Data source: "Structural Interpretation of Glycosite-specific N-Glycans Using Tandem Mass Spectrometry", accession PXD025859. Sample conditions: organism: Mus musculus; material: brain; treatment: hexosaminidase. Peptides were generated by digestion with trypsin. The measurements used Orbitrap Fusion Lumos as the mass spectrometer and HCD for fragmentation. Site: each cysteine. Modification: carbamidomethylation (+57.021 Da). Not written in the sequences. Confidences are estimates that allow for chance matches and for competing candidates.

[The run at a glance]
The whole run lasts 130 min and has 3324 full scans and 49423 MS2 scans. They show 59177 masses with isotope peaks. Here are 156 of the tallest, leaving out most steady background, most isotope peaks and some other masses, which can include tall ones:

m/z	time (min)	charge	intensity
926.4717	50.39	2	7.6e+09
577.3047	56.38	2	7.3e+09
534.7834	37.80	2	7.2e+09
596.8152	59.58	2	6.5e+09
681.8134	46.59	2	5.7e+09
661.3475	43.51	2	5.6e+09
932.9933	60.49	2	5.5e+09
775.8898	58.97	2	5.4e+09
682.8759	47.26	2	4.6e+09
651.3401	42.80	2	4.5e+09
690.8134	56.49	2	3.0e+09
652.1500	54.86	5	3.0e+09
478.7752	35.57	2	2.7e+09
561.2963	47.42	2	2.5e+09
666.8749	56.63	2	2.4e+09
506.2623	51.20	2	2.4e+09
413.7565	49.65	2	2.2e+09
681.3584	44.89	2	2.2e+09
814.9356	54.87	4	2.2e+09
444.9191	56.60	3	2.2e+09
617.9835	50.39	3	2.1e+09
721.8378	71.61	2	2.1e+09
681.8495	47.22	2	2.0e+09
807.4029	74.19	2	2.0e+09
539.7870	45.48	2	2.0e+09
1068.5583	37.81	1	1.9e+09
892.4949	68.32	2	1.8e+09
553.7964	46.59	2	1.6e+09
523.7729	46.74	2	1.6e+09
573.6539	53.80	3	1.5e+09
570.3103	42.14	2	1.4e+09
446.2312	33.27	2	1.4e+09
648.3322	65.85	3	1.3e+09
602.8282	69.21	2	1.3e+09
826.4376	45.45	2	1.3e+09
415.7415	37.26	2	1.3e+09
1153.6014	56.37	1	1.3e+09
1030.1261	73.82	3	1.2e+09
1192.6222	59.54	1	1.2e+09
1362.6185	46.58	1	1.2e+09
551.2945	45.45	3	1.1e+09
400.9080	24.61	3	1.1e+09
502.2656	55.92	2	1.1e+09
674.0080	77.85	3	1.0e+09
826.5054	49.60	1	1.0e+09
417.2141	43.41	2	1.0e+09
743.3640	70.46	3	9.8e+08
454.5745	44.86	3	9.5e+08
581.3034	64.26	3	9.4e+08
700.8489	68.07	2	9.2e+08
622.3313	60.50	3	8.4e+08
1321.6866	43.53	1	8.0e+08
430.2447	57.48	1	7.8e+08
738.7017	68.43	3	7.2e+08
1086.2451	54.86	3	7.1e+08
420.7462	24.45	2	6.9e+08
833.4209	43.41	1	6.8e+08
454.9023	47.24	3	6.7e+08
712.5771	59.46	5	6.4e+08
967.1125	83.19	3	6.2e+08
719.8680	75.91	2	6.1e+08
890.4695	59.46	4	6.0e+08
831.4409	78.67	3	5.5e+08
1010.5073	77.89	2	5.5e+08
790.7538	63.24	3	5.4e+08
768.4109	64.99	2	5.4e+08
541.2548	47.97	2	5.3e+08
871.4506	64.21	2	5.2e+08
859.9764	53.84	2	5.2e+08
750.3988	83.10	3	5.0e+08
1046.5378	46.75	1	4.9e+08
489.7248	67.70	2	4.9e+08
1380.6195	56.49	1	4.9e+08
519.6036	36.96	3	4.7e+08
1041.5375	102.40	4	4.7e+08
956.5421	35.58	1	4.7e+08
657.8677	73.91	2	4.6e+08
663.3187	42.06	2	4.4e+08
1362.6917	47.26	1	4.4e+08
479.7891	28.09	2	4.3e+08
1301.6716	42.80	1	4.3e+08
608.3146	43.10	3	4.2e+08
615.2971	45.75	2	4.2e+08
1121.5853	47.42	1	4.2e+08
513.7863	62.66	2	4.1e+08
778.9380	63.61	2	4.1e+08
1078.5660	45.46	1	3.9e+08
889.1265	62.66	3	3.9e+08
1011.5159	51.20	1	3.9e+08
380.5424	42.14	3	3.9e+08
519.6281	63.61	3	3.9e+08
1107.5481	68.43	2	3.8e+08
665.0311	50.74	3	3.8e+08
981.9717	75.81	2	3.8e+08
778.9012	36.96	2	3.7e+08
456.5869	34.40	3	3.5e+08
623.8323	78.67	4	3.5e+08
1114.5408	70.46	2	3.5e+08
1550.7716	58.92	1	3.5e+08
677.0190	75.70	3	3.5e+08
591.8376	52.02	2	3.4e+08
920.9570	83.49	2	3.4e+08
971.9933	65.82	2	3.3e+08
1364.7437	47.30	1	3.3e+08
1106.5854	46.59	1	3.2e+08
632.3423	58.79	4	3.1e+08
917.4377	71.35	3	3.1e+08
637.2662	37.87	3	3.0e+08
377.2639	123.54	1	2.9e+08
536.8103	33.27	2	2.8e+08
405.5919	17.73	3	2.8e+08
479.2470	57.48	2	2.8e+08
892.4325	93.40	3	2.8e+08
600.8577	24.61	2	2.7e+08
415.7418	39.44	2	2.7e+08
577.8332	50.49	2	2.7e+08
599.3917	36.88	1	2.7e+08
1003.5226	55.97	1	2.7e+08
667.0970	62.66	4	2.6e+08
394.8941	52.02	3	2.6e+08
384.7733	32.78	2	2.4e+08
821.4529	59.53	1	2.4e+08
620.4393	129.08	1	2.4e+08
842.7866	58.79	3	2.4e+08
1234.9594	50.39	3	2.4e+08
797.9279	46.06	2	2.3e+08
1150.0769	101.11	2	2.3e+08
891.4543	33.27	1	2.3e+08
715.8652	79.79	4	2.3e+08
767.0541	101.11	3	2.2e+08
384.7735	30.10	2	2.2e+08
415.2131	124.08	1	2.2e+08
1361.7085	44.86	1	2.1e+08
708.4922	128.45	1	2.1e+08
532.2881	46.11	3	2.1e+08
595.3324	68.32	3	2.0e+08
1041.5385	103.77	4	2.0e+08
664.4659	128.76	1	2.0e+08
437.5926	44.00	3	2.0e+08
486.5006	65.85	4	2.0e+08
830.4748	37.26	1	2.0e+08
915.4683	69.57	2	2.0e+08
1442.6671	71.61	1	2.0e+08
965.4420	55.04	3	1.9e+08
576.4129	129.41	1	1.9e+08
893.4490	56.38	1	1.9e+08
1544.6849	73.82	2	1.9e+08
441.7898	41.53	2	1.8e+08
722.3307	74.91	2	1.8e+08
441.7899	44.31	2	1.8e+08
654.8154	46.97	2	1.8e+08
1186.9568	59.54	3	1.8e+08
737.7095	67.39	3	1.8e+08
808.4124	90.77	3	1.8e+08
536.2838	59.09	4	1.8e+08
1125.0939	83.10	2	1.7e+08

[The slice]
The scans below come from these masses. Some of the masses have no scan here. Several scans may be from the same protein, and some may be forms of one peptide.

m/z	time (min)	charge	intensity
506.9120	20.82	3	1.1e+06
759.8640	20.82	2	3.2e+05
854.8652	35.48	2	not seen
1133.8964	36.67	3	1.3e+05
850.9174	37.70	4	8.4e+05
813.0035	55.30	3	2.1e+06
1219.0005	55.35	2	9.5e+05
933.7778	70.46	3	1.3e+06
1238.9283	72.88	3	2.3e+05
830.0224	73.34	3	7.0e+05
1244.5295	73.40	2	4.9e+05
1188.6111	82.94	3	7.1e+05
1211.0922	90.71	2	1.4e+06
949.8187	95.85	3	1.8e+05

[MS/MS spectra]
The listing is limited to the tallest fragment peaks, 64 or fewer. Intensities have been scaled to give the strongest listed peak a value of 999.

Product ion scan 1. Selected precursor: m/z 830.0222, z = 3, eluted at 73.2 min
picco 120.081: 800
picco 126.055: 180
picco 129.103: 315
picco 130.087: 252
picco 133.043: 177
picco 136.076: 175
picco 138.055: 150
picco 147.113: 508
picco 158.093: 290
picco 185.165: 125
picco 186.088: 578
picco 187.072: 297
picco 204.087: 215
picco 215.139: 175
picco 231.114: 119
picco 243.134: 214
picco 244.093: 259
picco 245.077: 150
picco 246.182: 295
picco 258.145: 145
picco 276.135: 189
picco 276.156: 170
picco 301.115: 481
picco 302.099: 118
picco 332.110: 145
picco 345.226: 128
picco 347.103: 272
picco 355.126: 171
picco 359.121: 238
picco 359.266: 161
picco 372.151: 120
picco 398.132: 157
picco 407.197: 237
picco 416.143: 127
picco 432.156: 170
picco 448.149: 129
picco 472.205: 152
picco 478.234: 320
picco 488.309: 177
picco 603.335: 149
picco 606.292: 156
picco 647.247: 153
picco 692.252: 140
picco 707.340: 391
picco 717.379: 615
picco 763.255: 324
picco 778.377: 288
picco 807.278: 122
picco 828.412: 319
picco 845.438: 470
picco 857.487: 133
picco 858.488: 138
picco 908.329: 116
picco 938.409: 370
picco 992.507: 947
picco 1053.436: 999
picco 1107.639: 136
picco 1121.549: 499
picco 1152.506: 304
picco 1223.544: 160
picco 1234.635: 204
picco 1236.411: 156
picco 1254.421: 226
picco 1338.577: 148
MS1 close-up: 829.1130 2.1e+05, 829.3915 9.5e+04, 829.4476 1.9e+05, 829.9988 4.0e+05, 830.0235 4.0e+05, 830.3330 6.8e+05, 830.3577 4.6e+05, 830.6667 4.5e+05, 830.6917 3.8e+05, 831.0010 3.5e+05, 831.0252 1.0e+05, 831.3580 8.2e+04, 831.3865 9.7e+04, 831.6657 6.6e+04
Peptide matches: {"GGGEDFEDTCGELEFQNDEIVK": "very high"}
Fragment ions:
120.081,immonium F
129.103,y1-H2O
130.087,y1-NH3
133.043,immonium C(cam)
147.113,y1
187.072,int. GE
215.139,int. EL-CO
243.134,int. EL
244.093,int. GGE
245.077,int. ED
246.182,y2
276.135,int. FQ
301.115,b4
302.099,int. GED
347.103,int. CGE
359.121,int. NDE
359.266,y3
398.132,b5-H2O
416.143,b5
448.149,int. TCGE
472.205,int. NDEI
488.309,y4
603.335,y5
692.252,b7
717.379,y6
807.278,b8
828.412,y7-NH3
845.438,y7
908.329,b9
992.507,y8
1121.549,y9
1234.635,y10
1236.411,b12-H2O
1254.421,b12
Probably co-isolated: NADMSEDMQQDAVDCATQAMEK/3 at m/z 830.00, with b2 186.088, y2 276.156, y3 407.197, b4 432.156, y4 478.234, y5 606.292, y6 707.340, b7 763.255, y7 778.377, y8 938.409, y9 1053.436, y10 1152.506, y11 1223.544, y12 1338.577

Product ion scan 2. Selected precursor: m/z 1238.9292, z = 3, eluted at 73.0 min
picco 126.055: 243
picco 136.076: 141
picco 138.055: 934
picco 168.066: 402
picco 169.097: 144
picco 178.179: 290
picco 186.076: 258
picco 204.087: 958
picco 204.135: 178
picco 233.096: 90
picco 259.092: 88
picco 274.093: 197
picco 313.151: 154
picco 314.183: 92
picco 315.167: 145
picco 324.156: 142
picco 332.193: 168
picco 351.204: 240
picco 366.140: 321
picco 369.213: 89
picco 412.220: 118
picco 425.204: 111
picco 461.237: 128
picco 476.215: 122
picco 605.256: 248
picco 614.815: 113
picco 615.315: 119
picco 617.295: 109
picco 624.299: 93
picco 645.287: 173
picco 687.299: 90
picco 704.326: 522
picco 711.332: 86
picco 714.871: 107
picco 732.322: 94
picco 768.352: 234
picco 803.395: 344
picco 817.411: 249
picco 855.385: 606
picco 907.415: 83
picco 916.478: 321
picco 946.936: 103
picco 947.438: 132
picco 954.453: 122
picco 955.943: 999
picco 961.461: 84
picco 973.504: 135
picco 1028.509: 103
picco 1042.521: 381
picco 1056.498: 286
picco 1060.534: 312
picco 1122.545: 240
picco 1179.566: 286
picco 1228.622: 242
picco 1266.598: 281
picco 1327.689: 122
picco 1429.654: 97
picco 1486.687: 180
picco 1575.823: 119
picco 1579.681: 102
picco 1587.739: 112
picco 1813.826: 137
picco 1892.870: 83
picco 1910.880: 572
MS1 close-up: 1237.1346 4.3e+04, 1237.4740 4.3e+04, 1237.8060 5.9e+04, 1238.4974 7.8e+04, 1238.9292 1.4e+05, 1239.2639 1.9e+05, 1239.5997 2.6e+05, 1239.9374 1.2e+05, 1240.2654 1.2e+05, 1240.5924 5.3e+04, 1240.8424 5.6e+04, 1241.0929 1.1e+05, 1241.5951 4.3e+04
Peptide matches: {"VPTNYEVIGSPAVTMSSAPPETGYSGPAVSGSYEQGK": "very high"}
Fragment ions:
136.076,immonium Y
169.097,int. PA
204.135,y2
233.096,int. TM
313.151,int. PTN
314.183,y3-H2O
315.167,y3-NH3
324.156,int. PPE
332.193,y3
369.213,int. PAVT
412.220,b4
425.204,int. PPET
461.237,y4
476.215,int. PTNY
605.256,int. PTNYE
624.299,y5
645.287,int. PPETGY
687.299,b6-NH3
704.326,b6
711.332,y6
768.352,y7
803.395,b7
855.385,y8
907.415,y18^2+
916.478,b8
946.936,y19-H2O^2+
947.438,y19-NH3^2+
954.453,y9
955.943,y19^2+
973.504,b9
1042.521,b10-H2O
1060.534,b10
1122.545,y11
1179.566,y12
1228.622,b12
1266.598,y13
1327.689,b13
1429.654,y14
1486.687,y15
1587.739,y16
1813.826,y18
1892.870,y19-H2O
1910.880,y19

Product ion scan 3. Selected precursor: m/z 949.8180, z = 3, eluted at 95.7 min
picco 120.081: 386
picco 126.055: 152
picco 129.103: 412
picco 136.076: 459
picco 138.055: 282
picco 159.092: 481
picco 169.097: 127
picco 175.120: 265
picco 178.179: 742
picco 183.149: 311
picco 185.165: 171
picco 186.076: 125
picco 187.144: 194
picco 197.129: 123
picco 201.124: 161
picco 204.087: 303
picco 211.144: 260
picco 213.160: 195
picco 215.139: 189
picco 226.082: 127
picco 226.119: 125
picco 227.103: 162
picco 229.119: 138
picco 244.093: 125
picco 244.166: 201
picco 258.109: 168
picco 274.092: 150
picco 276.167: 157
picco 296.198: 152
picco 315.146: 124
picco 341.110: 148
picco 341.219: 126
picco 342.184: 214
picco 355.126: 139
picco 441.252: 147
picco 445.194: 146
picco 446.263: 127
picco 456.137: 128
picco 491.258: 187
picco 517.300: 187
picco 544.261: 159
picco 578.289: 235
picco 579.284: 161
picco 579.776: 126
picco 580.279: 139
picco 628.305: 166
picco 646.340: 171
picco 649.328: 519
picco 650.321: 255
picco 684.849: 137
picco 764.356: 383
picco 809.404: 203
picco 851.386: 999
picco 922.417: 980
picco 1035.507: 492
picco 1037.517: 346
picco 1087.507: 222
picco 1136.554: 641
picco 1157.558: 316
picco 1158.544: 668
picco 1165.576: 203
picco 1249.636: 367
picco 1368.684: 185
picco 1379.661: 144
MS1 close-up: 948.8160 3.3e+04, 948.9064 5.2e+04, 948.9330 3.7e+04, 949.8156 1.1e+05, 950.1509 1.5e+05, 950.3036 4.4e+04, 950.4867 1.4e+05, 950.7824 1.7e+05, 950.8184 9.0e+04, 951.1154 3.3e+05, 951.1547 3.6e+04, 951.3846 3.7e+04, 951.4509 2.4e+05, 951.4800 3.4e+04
Peptide matches: {"LVWQ(+0.98)QSSQEAPIMVITLASDASSQTR": "low", "LVWQQ(+0.98)SSQEAPIMVITLASDASSQTR": "very low", "LVWQQSSQ(+0.98)EAPIMVITLASDASSQTR": "very low"}
Fragment ions for the first candidate:
159.092,immonium W
169.097,int. AP
175.120,y1
183.149,int. PI-CO
185.165,a2
187.144,int. IT-CO
197.129,int. IT-H2O
211.144,int. PI
213.160,b2
215.139,int. IT
258.109,int. Q(+0.98)Q
276.167,y2
342.184,int. PIM
441.252,int. PIMV
491.258,y4
578.289,y5
649.328,y6
764.356,y7
851.386,y8
922.417,y9
1035.507,y10
1087.507,b9
1136.554,y11
1158.544,b10
1249.636,y12
1368.684,b12

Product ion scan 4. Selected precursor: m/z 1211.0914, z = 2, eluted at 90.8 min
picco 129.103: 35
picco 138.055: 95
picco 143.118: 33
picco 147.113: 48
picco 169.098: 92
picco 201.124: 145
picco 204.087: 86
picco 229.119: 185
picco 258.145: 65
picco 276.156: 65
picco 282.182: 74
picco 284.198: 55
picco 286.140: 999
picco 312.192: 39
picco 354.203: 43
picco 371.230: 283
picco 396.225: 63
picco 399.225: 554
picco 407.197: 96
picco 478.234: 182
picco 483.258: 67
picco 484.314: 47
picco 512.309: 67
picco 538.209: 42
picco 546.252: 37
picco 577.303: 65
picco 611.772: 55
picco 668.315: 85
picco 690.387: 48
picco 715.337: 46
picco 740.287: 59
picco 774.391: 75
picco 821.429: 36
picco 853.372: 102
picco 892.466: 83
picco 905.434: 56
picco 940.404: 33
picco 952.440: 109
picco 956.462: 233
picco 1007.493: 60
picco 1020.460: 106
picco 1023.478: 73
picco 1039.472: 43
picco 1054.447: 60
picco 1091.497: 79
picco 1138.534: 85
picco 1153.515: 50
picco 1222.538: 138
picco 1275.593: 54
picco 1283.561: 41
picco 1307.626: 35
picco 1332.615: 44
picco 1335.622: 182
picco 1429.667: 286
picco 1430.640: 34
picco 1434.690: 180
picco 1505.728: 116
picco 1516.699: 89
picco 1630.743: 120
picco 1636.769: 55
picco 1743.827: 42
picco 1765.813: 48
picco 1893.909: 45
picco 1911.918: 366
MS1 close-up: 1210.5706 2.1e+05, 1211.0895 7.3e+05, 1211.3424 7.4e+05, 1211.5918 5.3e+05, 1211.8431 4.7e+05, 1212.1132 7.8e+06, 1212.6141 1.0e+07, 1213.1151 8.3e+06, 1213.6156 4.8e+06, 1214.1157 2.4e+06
Peptide matches: no reliable match

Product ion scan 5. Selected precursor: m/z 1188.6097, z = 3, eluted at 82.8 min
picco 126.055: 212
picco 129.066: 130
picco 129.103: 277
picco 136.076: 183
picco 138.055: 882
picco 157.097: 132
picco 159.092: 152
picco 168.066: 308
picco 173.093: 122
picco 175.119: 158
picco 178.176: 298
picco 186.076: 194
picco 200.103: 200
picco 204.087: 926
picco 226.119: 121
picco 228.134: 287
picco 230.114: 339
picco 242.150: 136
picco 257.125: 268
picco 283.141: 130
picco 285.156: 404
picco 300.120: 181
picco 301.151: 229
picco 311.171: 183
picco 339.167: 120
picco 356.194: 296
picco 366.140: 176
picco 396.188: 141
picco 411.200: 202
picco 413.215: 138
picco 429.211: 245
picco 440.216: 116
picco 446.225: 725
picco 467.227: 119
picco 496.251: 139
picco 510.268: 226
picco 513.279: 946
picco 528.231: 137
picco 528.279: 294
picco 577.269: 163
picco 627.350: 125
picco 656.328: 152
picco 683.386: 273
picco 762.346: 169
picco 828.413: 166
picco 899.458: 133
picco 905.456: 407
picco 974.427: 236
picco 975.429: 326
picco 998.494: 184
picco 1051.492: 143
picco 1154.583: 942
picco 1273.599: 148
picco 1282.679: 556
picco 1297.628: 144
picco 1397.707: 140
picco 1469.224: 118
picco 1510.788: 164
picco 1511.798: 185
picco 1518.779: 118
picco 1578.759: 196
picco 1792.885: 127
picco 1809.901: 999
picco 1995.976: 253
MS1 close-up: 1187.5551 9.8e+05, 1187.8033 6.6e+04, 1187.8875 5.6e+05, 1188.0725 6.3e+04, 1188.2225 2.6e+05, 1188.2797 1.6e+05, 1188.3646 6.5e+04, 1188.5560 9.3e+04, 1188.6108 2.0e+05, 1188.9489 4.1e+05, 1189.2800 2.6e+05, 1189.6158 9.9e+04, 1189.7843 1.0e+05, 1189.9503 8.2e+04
Peptide matches: {"TAGAQVVLTDQ(+0.98)ELQLWPSDLDKPSASEGLPPGSR": "very low", "TAGAQVVLTDQELQ(+0.98)LWPSDLDKPSASEGLPPGSR": "very low", "TAGAQVVLTDQELQLWPSDLDKPSASEGLPPGSR selected as M+1": "very low"}
Fragment ions for the first candidate:
129.066,int. AG
159.092,immonium W
173.093,b2
175.119,y1
200.103,y4-NH3^2+
228.134,int. QV
230.114,b3
242.150,int. LQ
257.125,int. GAQ
283.141,b4-H2O
300.120,int. PSD
301.151,b4
339.167,int. PPGS
356.194,int. GAQV
411.200,b5-H2O
429.211,b5
496.251,y5-NH3
510.268,b6-H2O
513.279,y5
528.231,int. PSDLD
528.279,b6
627.350,b7
656.328,int. PSDLDK
683.386,y7
899.458,y9
905.456,y18^2+
998.494,y19^2+
1154.583,y12
1282.679,y13
1397.707,y14
1469.224,y27^2+
1510.788,y15
1511.798,y15 isotope
1518.779,y28^2+
1792.885,y18-NH3
1809.901,y18
1995.976,y19

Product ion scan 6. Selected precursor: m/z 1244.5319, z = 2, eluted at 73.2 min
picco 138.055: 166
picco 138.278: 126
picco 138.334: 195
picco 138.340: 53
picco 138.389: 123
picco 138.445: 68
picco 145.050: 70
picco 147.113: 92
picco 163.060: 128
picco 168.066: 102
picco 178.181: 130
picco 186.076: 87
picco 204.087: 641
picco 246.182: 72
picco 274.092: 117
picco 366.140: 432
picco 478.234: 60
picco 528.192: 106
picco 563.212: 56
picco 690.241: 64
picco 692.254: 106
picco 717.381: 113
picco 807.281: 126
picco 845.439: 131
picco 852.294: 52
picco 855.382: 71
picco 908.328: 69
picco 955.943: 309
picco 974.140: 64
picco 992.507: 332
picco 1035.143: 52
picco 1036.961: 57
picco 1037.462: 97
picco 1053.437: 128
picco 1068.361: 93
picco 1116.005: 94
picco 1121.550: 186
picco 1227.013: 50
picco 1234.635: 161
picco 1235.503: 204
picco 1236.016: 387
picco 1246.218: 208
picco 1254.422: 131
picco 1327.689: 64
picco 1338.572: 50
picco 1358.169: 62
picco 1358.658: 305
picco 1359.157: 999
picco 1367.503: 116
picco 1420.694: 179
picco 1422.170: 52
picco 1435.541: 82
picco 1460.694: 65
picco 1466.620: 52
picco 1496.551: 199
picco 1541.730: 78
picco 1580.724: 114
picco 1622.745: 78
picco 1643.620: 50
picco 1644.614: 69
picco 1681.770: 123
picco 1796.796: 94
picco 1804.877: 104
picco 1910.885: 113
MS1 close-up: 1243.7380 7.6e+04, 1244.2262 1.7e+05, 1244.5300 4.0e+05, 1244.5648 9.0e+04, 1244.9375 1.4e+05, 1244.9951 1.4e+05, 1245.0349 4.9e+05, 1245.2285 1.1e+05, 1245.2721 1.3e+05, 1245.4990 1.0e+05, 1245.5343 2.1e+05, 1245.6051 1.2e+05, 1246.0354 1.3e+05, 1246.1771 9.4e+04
Same neutral mass as scan 1, at another charge and at about the same time. Shared peaks include that scan's b12, y1, y2, y6, y7, y8, y9 and y10.
Peptide matches: {"GGGEDFEDTCGELEFQNDEIVK": "very high"}
Fragment ions:
147.113,y1
246.182,y2
563.212,b6
692.254,b7
717.381,y6
807.281,b8
845.439,y7
908.328,b9
992.507,y8
1036.961,y17^2+
1037.462,y17^2+ isotope
1068.361,b10
1121.550,y9
1234.635,y10
1236.016,precursor-NH3^2+
1254.422,b12
1367.503,b13
1420.694,y12
1496.551,b14
1580.724,y13
1643.620,b15
1644.614,b15 isotope
1681.770,y14
1796.796,y15
Probably co-isolated: NADMSEDMQQDAVDCATQAMEK/2 at m/z 1244.50, with y4 478.234, y9 1053.437, y12 1338.572, b13 1435.541, y13 1466.620

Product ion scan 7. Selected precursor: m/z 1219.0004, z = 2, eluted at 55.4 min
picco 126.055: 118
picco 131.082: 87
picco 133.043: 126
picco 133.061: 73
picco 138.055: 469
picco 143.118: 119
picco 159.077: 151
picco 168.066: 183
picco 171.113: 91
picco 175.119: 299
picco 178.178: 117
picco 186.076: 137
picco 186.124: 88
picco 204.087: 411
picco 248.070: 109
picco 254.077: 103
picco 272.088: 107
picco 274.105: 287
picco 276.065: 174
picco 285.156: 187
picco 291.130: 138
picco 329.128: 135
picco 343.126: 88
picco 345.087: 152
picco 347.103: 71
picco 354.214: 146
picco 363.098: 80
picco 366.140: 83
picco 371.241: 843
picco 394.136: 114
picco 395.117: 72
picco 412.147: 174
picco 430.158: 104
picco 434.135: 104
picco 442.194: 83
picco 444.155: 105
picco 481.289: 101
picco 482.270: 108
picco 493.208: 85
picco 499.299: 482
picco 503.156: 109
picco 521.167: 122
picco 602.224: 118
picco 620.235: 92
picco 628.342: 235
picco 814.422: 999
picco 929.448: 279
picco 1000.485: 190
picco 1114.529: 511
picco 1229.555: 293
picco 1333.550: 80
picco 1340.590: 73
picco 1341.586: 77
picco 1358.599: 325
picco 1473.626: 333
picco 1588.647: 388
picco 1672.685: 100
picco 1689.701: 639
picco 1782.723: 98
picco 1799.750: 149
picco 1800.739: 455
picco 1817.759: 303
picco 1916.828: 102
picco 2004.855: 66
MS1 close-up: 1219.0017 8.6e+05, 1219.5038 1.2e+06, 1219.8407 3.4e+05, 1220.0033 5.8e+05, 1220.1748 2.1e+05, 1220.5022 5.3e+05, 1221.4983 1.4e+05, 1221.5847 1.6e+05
Peptide matches: {"SADCSVQTDDEDNADWEQPVR": "very high"}
Fragment ions:
131.082,a2
133.043,immonium C(cam)
159.077,b2
175.119,y1
248.070,int. CS
274.105,b3
276.065,int. DC
345.087,int. DCS-H2O
347.103,int. ADC
354.214,y3-NH3
363.098,int. DCS
371.241,y3
430.158,int. EDNA
434.135,b4
481.289,y4-H2O
482.270,y4-NH3
499.299,y4
503.156,b5-H2O
521.167,b5
602.224,b6-H2O
620.235,b6
628.342,y5
814.422,y6
929.448,y7
1000.485,y8
1114.529,y9
1229.555,y10
1340.590,y11-H2O
1341.586,y11-H2O isotope
1358.599,y11
1473.626,y12
1588.647,y13
1672.685,y14-NH3
1689.701,y14
1799.750,y15-H2O
1800.739,y15-NH3
1817.759,y15
1916.828,y16

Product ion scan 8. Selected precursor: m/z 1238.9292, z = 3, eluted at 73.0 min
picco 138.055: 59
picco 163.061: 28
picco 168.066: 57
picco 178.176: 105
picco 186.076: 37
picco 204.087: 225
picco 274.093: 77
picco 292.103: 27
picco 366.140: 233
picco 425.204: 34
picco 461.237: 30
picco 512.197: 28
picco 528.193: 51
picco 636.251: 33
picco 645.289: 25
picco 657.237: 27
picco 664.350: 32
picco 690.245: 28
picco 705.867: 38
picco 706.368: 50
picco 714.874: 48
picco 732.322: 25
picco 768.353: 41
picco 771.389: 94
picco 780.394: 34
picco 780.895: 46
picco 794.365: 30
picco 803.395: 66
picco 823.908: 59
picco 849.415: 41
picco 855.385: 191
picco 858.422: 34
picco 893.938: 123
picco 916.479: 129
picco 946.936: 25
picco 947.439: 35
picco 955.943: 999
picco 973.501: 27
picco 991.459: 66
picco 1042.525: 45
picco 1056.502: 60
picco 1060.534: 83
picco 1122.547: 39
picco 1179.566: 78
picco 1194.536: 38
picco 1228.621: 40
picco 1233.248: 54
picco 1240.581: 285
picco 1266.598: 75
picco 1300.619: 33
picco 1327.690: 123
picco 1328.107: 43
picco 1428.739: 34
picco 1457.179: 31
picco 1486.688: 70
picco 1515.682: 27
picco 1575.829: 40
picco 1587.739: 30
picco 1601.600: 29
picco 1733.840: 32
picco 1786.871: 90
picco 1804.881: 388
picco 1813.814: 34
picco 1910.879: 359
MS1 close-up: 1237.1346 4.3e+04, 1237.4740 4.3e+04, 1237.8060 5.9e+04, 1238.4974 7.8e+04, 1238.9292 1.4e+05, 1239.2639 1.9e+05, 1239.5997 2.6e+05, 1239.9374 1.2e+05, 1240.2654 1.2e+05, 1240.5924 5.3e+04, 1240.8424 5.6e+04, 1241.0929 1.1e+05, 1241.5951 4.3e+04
The same precursor as scan 2 and at about the same time. The peaks in common include scan 2's y11, y12, y13, y15, y16, y18, y19 and y19^2+.
Peptide matches: {"VPTNYEVIGSPAVTMSSAPPETGYSGPAVSGSYEQGK": "high", "PVTNYEVIGSPAVTMSSAPPETGYSGPAVSGSYEQGK": "very low"}
Fragment ions for the first candidate:
425.204,int. PPET
461.237,y4
645.289,int. PPETGY
768.353,y7
794.365,y16^2+
803.395,b7
855.385,y8
916.479,b8
946.936,y19-H2O^2+
947.439,y19-H2O^2+ isotope
955.943,y19^2+
973.501,b9
991.459,y20^2+
1042.525,b10-H2O
1060.534,b10
1122.547,y11
1179.566,y12
1194.536,y24^2+
1228.621,b12
1233.248,precursor-NH3^3+
1266.598,y13
1327.690,b13
1328.107,y27^2+
1428.739,b14
1486.688,y15
1587.739,y16
1733.840,b17
1786.871,b18-H2O
1804.881,b18
1813.814,y18
1910.879,y19

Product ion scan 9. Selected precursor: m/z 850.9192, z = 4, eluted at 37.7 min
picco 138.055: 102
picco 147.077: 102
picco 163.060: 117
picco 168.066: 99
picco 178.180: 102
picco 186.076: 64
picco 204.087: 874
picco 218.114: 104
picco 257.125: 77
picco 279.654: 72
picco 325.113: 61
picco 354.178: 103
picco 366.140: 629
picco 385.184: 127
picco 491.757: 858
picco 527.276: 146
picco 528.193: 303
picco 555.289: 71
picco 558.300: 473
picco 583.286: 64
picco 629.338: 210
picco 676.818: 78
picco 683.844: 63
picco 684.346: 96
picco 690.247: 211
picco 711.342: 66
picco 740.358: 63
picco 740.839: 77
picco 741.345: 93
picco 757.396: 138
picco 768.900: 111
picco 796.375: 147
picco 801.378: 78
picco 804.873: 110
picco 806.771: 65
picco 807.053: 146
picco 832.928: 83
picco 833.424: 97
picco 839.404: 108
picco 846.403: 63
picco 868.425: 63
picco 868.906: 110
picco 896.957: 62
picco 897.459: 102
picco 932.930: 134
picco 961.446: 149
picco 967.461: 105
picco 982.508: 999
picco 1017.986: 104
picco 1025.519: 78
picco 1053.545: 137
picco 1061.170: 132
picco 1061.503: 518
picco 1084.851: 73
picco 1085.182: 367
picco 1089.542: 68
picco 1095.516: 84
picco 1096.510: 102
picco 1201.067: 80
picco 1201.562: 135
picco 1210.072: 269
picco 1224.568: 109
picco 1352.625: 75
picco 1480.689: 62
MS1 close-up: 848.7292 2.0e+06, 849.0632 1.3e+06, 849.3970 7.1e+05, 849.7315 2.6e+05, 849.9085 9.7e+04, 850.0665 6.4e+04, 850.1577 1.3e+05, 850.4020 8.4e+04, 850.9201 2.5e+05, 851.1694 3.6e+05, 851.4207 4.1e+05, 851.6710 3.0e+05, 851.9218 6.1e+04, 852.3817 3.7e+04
Peptide matches: {"QPQTQQQQQQ(+0.98)QQQQQGLGQQAPQQAPSQAR": "very low", "QPQTQQQQQ(+0.98)QQQQQQGLGQQAPQQAPSQAR": "very low", "QPQTQQQQQQQ(+0.98)QQQQGLGQQAPQQAPSQAR": "very low", "QPQTQQQQQQQQ(+0.98)QQQGLGQQAPQQAPSQAR": "very low"}
Fragment ions for the first candidate:
257.125,int. QQ
279.654,y5^2+
354.178,b3
385.184,int. QQQ
491.757,y9^2+
527.276,y10^2+
555.289,a5
558.300,y5
583.286,b5
629.338,y6
683.844,y13^2+
684.346,y13^2+ isotope
711.342,b6
757.396,y7
768.900,y15^2+
832.928,y16^2+
833.424,y16^2+ isotope
839.404,b7
868.425,y8-NH3
896.957,y17^2+
897.459,y17^2+ isotope
967.461,b8
982.508,y9
1053.545,y10
1095.516,b9
1096.510,b9 isotope
1224.568,b10
1352.625,b11
1480.689,b12

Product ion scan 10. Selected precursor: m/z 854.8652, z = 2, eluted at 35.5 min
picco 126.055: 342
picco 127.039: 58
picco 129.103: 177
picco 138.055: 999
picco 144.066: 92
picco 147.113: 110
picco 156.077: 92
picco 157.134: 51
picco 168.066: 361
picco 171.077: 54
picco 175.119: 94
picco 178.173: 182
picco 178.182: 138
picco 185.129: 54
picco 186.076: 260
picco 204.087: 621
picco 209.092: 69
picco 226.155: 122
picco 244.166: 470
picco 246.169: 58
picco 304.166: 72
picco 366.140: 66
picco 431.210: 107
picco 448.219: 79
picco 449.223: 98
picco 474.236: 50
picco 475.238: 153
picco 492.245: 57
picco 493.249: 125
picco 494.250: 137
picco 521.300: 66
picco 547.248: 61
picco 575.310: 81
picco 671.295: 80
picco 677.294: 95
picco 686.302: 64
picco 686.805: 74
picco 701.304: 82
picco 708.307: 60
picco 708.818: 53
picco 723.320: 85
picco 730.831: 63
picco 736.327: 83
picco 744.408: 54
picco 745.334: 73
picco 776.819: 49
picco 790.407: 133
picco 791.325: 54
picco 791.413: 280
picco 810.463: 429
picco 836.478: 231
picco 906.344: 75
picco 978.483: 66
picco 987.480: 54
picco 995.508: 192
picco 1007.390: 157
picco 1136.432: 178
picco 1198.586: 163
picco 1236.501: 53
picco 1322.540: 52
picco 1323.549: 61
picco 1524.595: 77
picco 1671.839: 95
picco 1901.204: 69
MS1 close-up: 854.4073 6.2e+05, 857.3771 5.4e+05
Peptide matches: {"IADSSVQ(+0.98)TDDEEGEGR": "high"}
Fragment ions:
157.134,a2
175.119,y1
185.129,b2
547.248,y5
791.325,y7
906.344,y8
1007.390,y9
1136.432,y10
1322.540,y12
1323.549,y12 isotope
1524.595,y14

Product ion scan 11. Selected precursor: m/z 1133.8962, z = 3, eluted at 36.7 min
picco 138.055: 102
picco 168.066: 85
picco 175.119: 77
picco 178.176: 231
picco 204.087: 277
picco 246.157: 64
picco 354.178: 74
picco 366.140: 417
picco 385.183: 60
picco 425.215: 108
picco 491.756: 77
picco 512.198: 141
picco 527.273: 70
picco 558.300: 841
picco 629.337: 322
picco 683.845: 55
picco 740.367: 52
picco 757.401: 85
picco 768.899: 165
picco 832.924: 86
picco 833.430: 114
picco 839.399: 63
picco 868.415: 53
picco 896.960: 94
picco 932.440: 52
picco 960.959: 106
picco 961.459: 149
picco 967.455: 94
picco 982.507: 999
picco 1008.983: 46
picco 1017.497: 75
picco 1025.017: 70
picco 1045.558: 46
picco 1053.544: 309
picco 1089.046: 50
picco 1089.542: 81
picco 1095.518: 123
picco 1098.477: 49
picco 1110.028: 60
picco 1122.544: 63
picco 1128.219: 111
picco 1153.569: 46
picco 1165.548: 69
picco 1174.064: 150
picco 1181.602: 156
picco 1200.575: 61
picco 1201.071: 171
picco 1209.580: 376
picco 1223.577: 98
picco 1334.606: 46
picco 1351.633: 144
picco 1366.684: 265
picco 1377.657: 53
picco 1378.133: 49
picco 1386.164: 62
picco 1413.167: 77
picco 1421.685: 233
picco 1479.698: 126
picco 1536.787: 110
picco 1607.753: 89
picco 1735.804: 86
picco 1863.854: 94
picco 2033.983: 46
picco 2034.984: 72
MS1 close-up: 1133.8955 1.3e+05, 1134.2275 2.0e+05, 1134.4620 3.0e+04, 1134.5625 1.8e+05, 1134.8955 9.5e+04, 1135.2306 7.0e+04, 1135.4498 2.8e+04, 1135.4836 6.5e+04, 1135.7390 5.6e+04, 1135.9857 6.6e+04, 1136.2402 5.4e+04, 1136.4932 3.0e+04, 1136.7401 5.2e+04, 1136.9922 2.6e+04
Peptide matches: {"PQQTQQQQQQQQQQQGLGQQAPQQAPSQAR": "low", "QPQTQQQQQQQQQQQGLGQQAPQQAPSQAR": "very low"}
Fragment ions for the first candidate:
175.119,y1
246.157,y2
354.178,b3
385.183,int. QQQ
425.215,int. QQAP
491.756,y9^2+
527.273,y10^2+
558.300,y5
629.337,y6
683.845,y13^2+
740.367,y7-NH3
757.401,y7
768.899,y15^2+
832.924,y16^2+
833.430,y16^2+ isotope
839.399,b7
896.960,y17^2+
967.455,b8
982.507,y9
1025.017,y19^2+
1053.544,y10
1089.046,y20^2+
1089.542,y20^2+ isotope
1095.518,b9
1128.219,precursor-NH3^3+
1181.602,y11
1223.577,b10
1334.606,b11-NH3
1351.633,b11
1366.684,y13
1479.698,b12
1536.787,y15
1607.753,b13
1735.804,b14
1863.854,b15
2033.983,b17
2034.984,b17 isotope

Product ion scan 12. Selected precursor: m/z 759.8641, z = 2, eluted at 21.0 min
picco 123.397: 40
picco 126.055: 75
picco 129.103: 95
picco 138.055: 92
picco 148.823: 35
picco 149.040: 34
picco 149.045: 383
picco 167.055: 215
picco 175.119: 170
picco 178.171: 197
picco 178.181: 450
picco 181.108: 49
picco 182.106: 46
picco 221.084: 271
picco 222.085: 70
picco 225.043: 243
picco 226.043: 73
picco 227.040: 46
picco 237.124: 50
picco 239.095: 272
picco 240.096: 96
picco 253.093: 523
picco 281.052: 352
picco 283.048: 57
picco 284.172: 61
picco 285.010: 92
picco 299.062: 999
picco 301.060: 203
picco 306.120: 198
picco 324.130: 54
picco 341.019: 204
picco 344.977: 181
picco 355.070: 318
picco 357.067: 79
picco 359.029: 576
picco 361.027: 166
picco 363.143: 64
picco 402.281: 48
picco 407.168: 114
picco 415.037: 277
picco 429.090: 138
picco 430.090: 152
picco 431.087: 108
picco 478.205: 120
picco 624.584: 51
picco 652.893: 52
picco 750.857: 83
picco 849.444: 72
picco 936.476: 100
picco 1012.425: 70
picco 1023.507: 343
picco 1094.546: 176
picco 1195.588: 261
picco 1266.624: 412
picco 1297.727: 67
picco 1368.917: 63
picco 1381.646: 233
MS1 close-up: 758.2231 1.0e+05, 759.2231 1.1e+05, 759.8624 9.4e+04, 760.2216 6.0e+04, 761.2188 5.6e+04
Peptide matches: {"HDATASSSTTAAATAR": "very high"}
Fragment ions:
175.119,y1
253.093,b2
306.120,b3-H2O
324.130,b3
407.168,b4-H2O
478.205,b5-H2O
750.857,precursor-H2O^2+
849.444,y9
936.476,y10
1012.425,b11-H2O
1023.507,y11
1094.546,y12
1195.588,y13
1266.624,y14
1381.646,y15

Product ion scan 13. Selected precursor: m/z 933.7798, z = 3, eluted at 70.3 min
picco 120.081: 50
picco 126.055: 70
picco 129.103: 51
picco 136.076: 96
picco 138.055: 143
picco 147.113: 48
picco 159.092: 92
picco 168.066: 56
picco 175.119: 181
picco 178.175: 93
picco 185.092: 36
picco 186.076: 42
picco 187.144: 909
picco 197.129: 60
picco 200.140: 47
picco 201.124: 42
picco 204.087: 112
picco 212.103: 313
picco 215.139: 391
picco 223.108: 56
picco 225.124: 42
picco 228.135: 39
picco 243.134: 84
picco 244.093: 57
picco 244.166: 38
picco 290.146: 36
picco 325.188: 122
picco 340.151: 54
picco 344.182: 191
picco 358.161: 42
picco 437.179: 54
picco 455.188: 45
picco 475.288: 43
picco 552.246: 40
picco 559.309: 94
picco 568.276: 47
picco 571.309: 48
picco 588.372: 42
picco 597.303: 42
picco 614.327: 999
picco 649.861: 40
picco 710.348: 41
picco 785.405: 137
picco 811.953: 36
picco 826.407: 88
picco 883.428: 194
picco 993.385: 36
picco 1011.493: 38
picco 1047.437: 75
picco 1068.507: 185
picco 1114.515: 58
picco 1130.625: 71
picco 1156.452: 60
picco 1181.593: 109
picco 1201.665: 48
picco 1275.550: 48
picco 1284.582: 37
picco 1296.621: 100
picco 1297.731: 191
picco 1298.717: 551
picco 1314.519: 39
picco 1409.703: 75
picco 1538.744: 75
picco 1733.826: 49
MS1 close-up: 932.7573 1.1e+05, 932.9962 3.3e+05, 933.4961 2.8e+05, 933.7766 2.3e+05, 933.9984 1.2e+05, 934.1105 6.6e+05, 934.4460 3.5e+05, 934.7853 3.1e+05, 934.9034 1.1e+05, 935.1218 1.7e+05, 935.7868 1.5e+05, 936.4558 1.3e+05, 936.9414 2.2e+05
Peptide matches: {"TIELNSTGSYGHELDLGQGPDPNLDR selected as M+1": "moderate", "TIELN(+0.98)STGSYGHELDLGQGPDPNLDR": "very low"}
Fragment ions for the first candidate:
136.076,immonium Y
175.119,y1
187.144,a2
197.129,b2-H2O
200.140,int. LN-CO
212.103,int. PN
215.139,b2
225.124,int. IE-H2O
228.135,int. LN
243.134,int. IE
290.146,y2
325.188,int. PNL
340.151,int. ELD-H2O
344.182,b3
358.161,int. ELD
571.309,b5
597.303,y5-NH3
614.327,y5
826.407,y7
883.428,y8
1011.493,y9
1068.507,y10
1114.515,y21^2+
1181.593,y11
1296.621,y12
1409.703,y13
1538.744,y14

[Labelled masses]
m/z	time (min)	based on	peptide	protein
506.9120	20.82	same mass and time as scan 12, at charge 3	HDATASSSTTAAATAR	Bsn
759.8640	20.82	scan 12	HDATASSSTTAAATAR	Bsn
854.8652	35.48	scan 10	IADSSVQ(+0.98)TDDEEGEGR	Bsn
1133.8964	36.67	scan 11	PQQTQQQQQQQQQQQGLGQQAPQQAPSQAR (uncertain)	-
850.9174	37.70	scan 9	QPQTQQQQQQ(+0.98)QQQQQGLGQQAPQQAPSQAR (site uncertain)	Bsn
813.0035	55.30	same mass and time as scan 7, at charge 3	SADCSVQTDDEDNADWEQPVR	Bsn
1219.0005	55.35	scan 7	SADCSVQTDDEDNADWEQPVR	Bsn
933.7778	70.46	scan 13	TIELNSTGSYGHELDLGQGPDPNLDR selected as M+1 (uncertain)	Bsn
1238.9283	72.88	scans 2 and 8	VPTNYEVIGSPAVTMSSAPPETGYSGPAVSGSYEQGK	Bsn
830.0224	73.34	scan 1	GGGEDFEDTCGELEFQNDEIVK	Slc8a1
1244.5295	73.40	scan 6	GGGEDFEDTCGELEFQNDEIVK	Slc8a1
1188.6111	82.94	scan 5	TAGAQVVLTDQ(+0.98)ELQLWPSDLDKPSASEGLPPGSR (modification uncertain)	Cnp
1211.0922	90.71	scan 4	unknown	-
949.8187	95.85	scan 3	LVWQ(+0.98)QSSQEAPIMVITLASDASSQTR (site uncertain)	Bsn

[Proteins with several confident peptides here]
- Scans 2, 3, 7, 8, 9, 10, 12 and 13: 7 peptides of Protein bassoon (Bsn, O88737). These scans cover residues 943-968, 1548-1573, 2588-2603, 2615-2635, 2653-2668, 3166-3202 and 3784-3813 of its 3942 residues.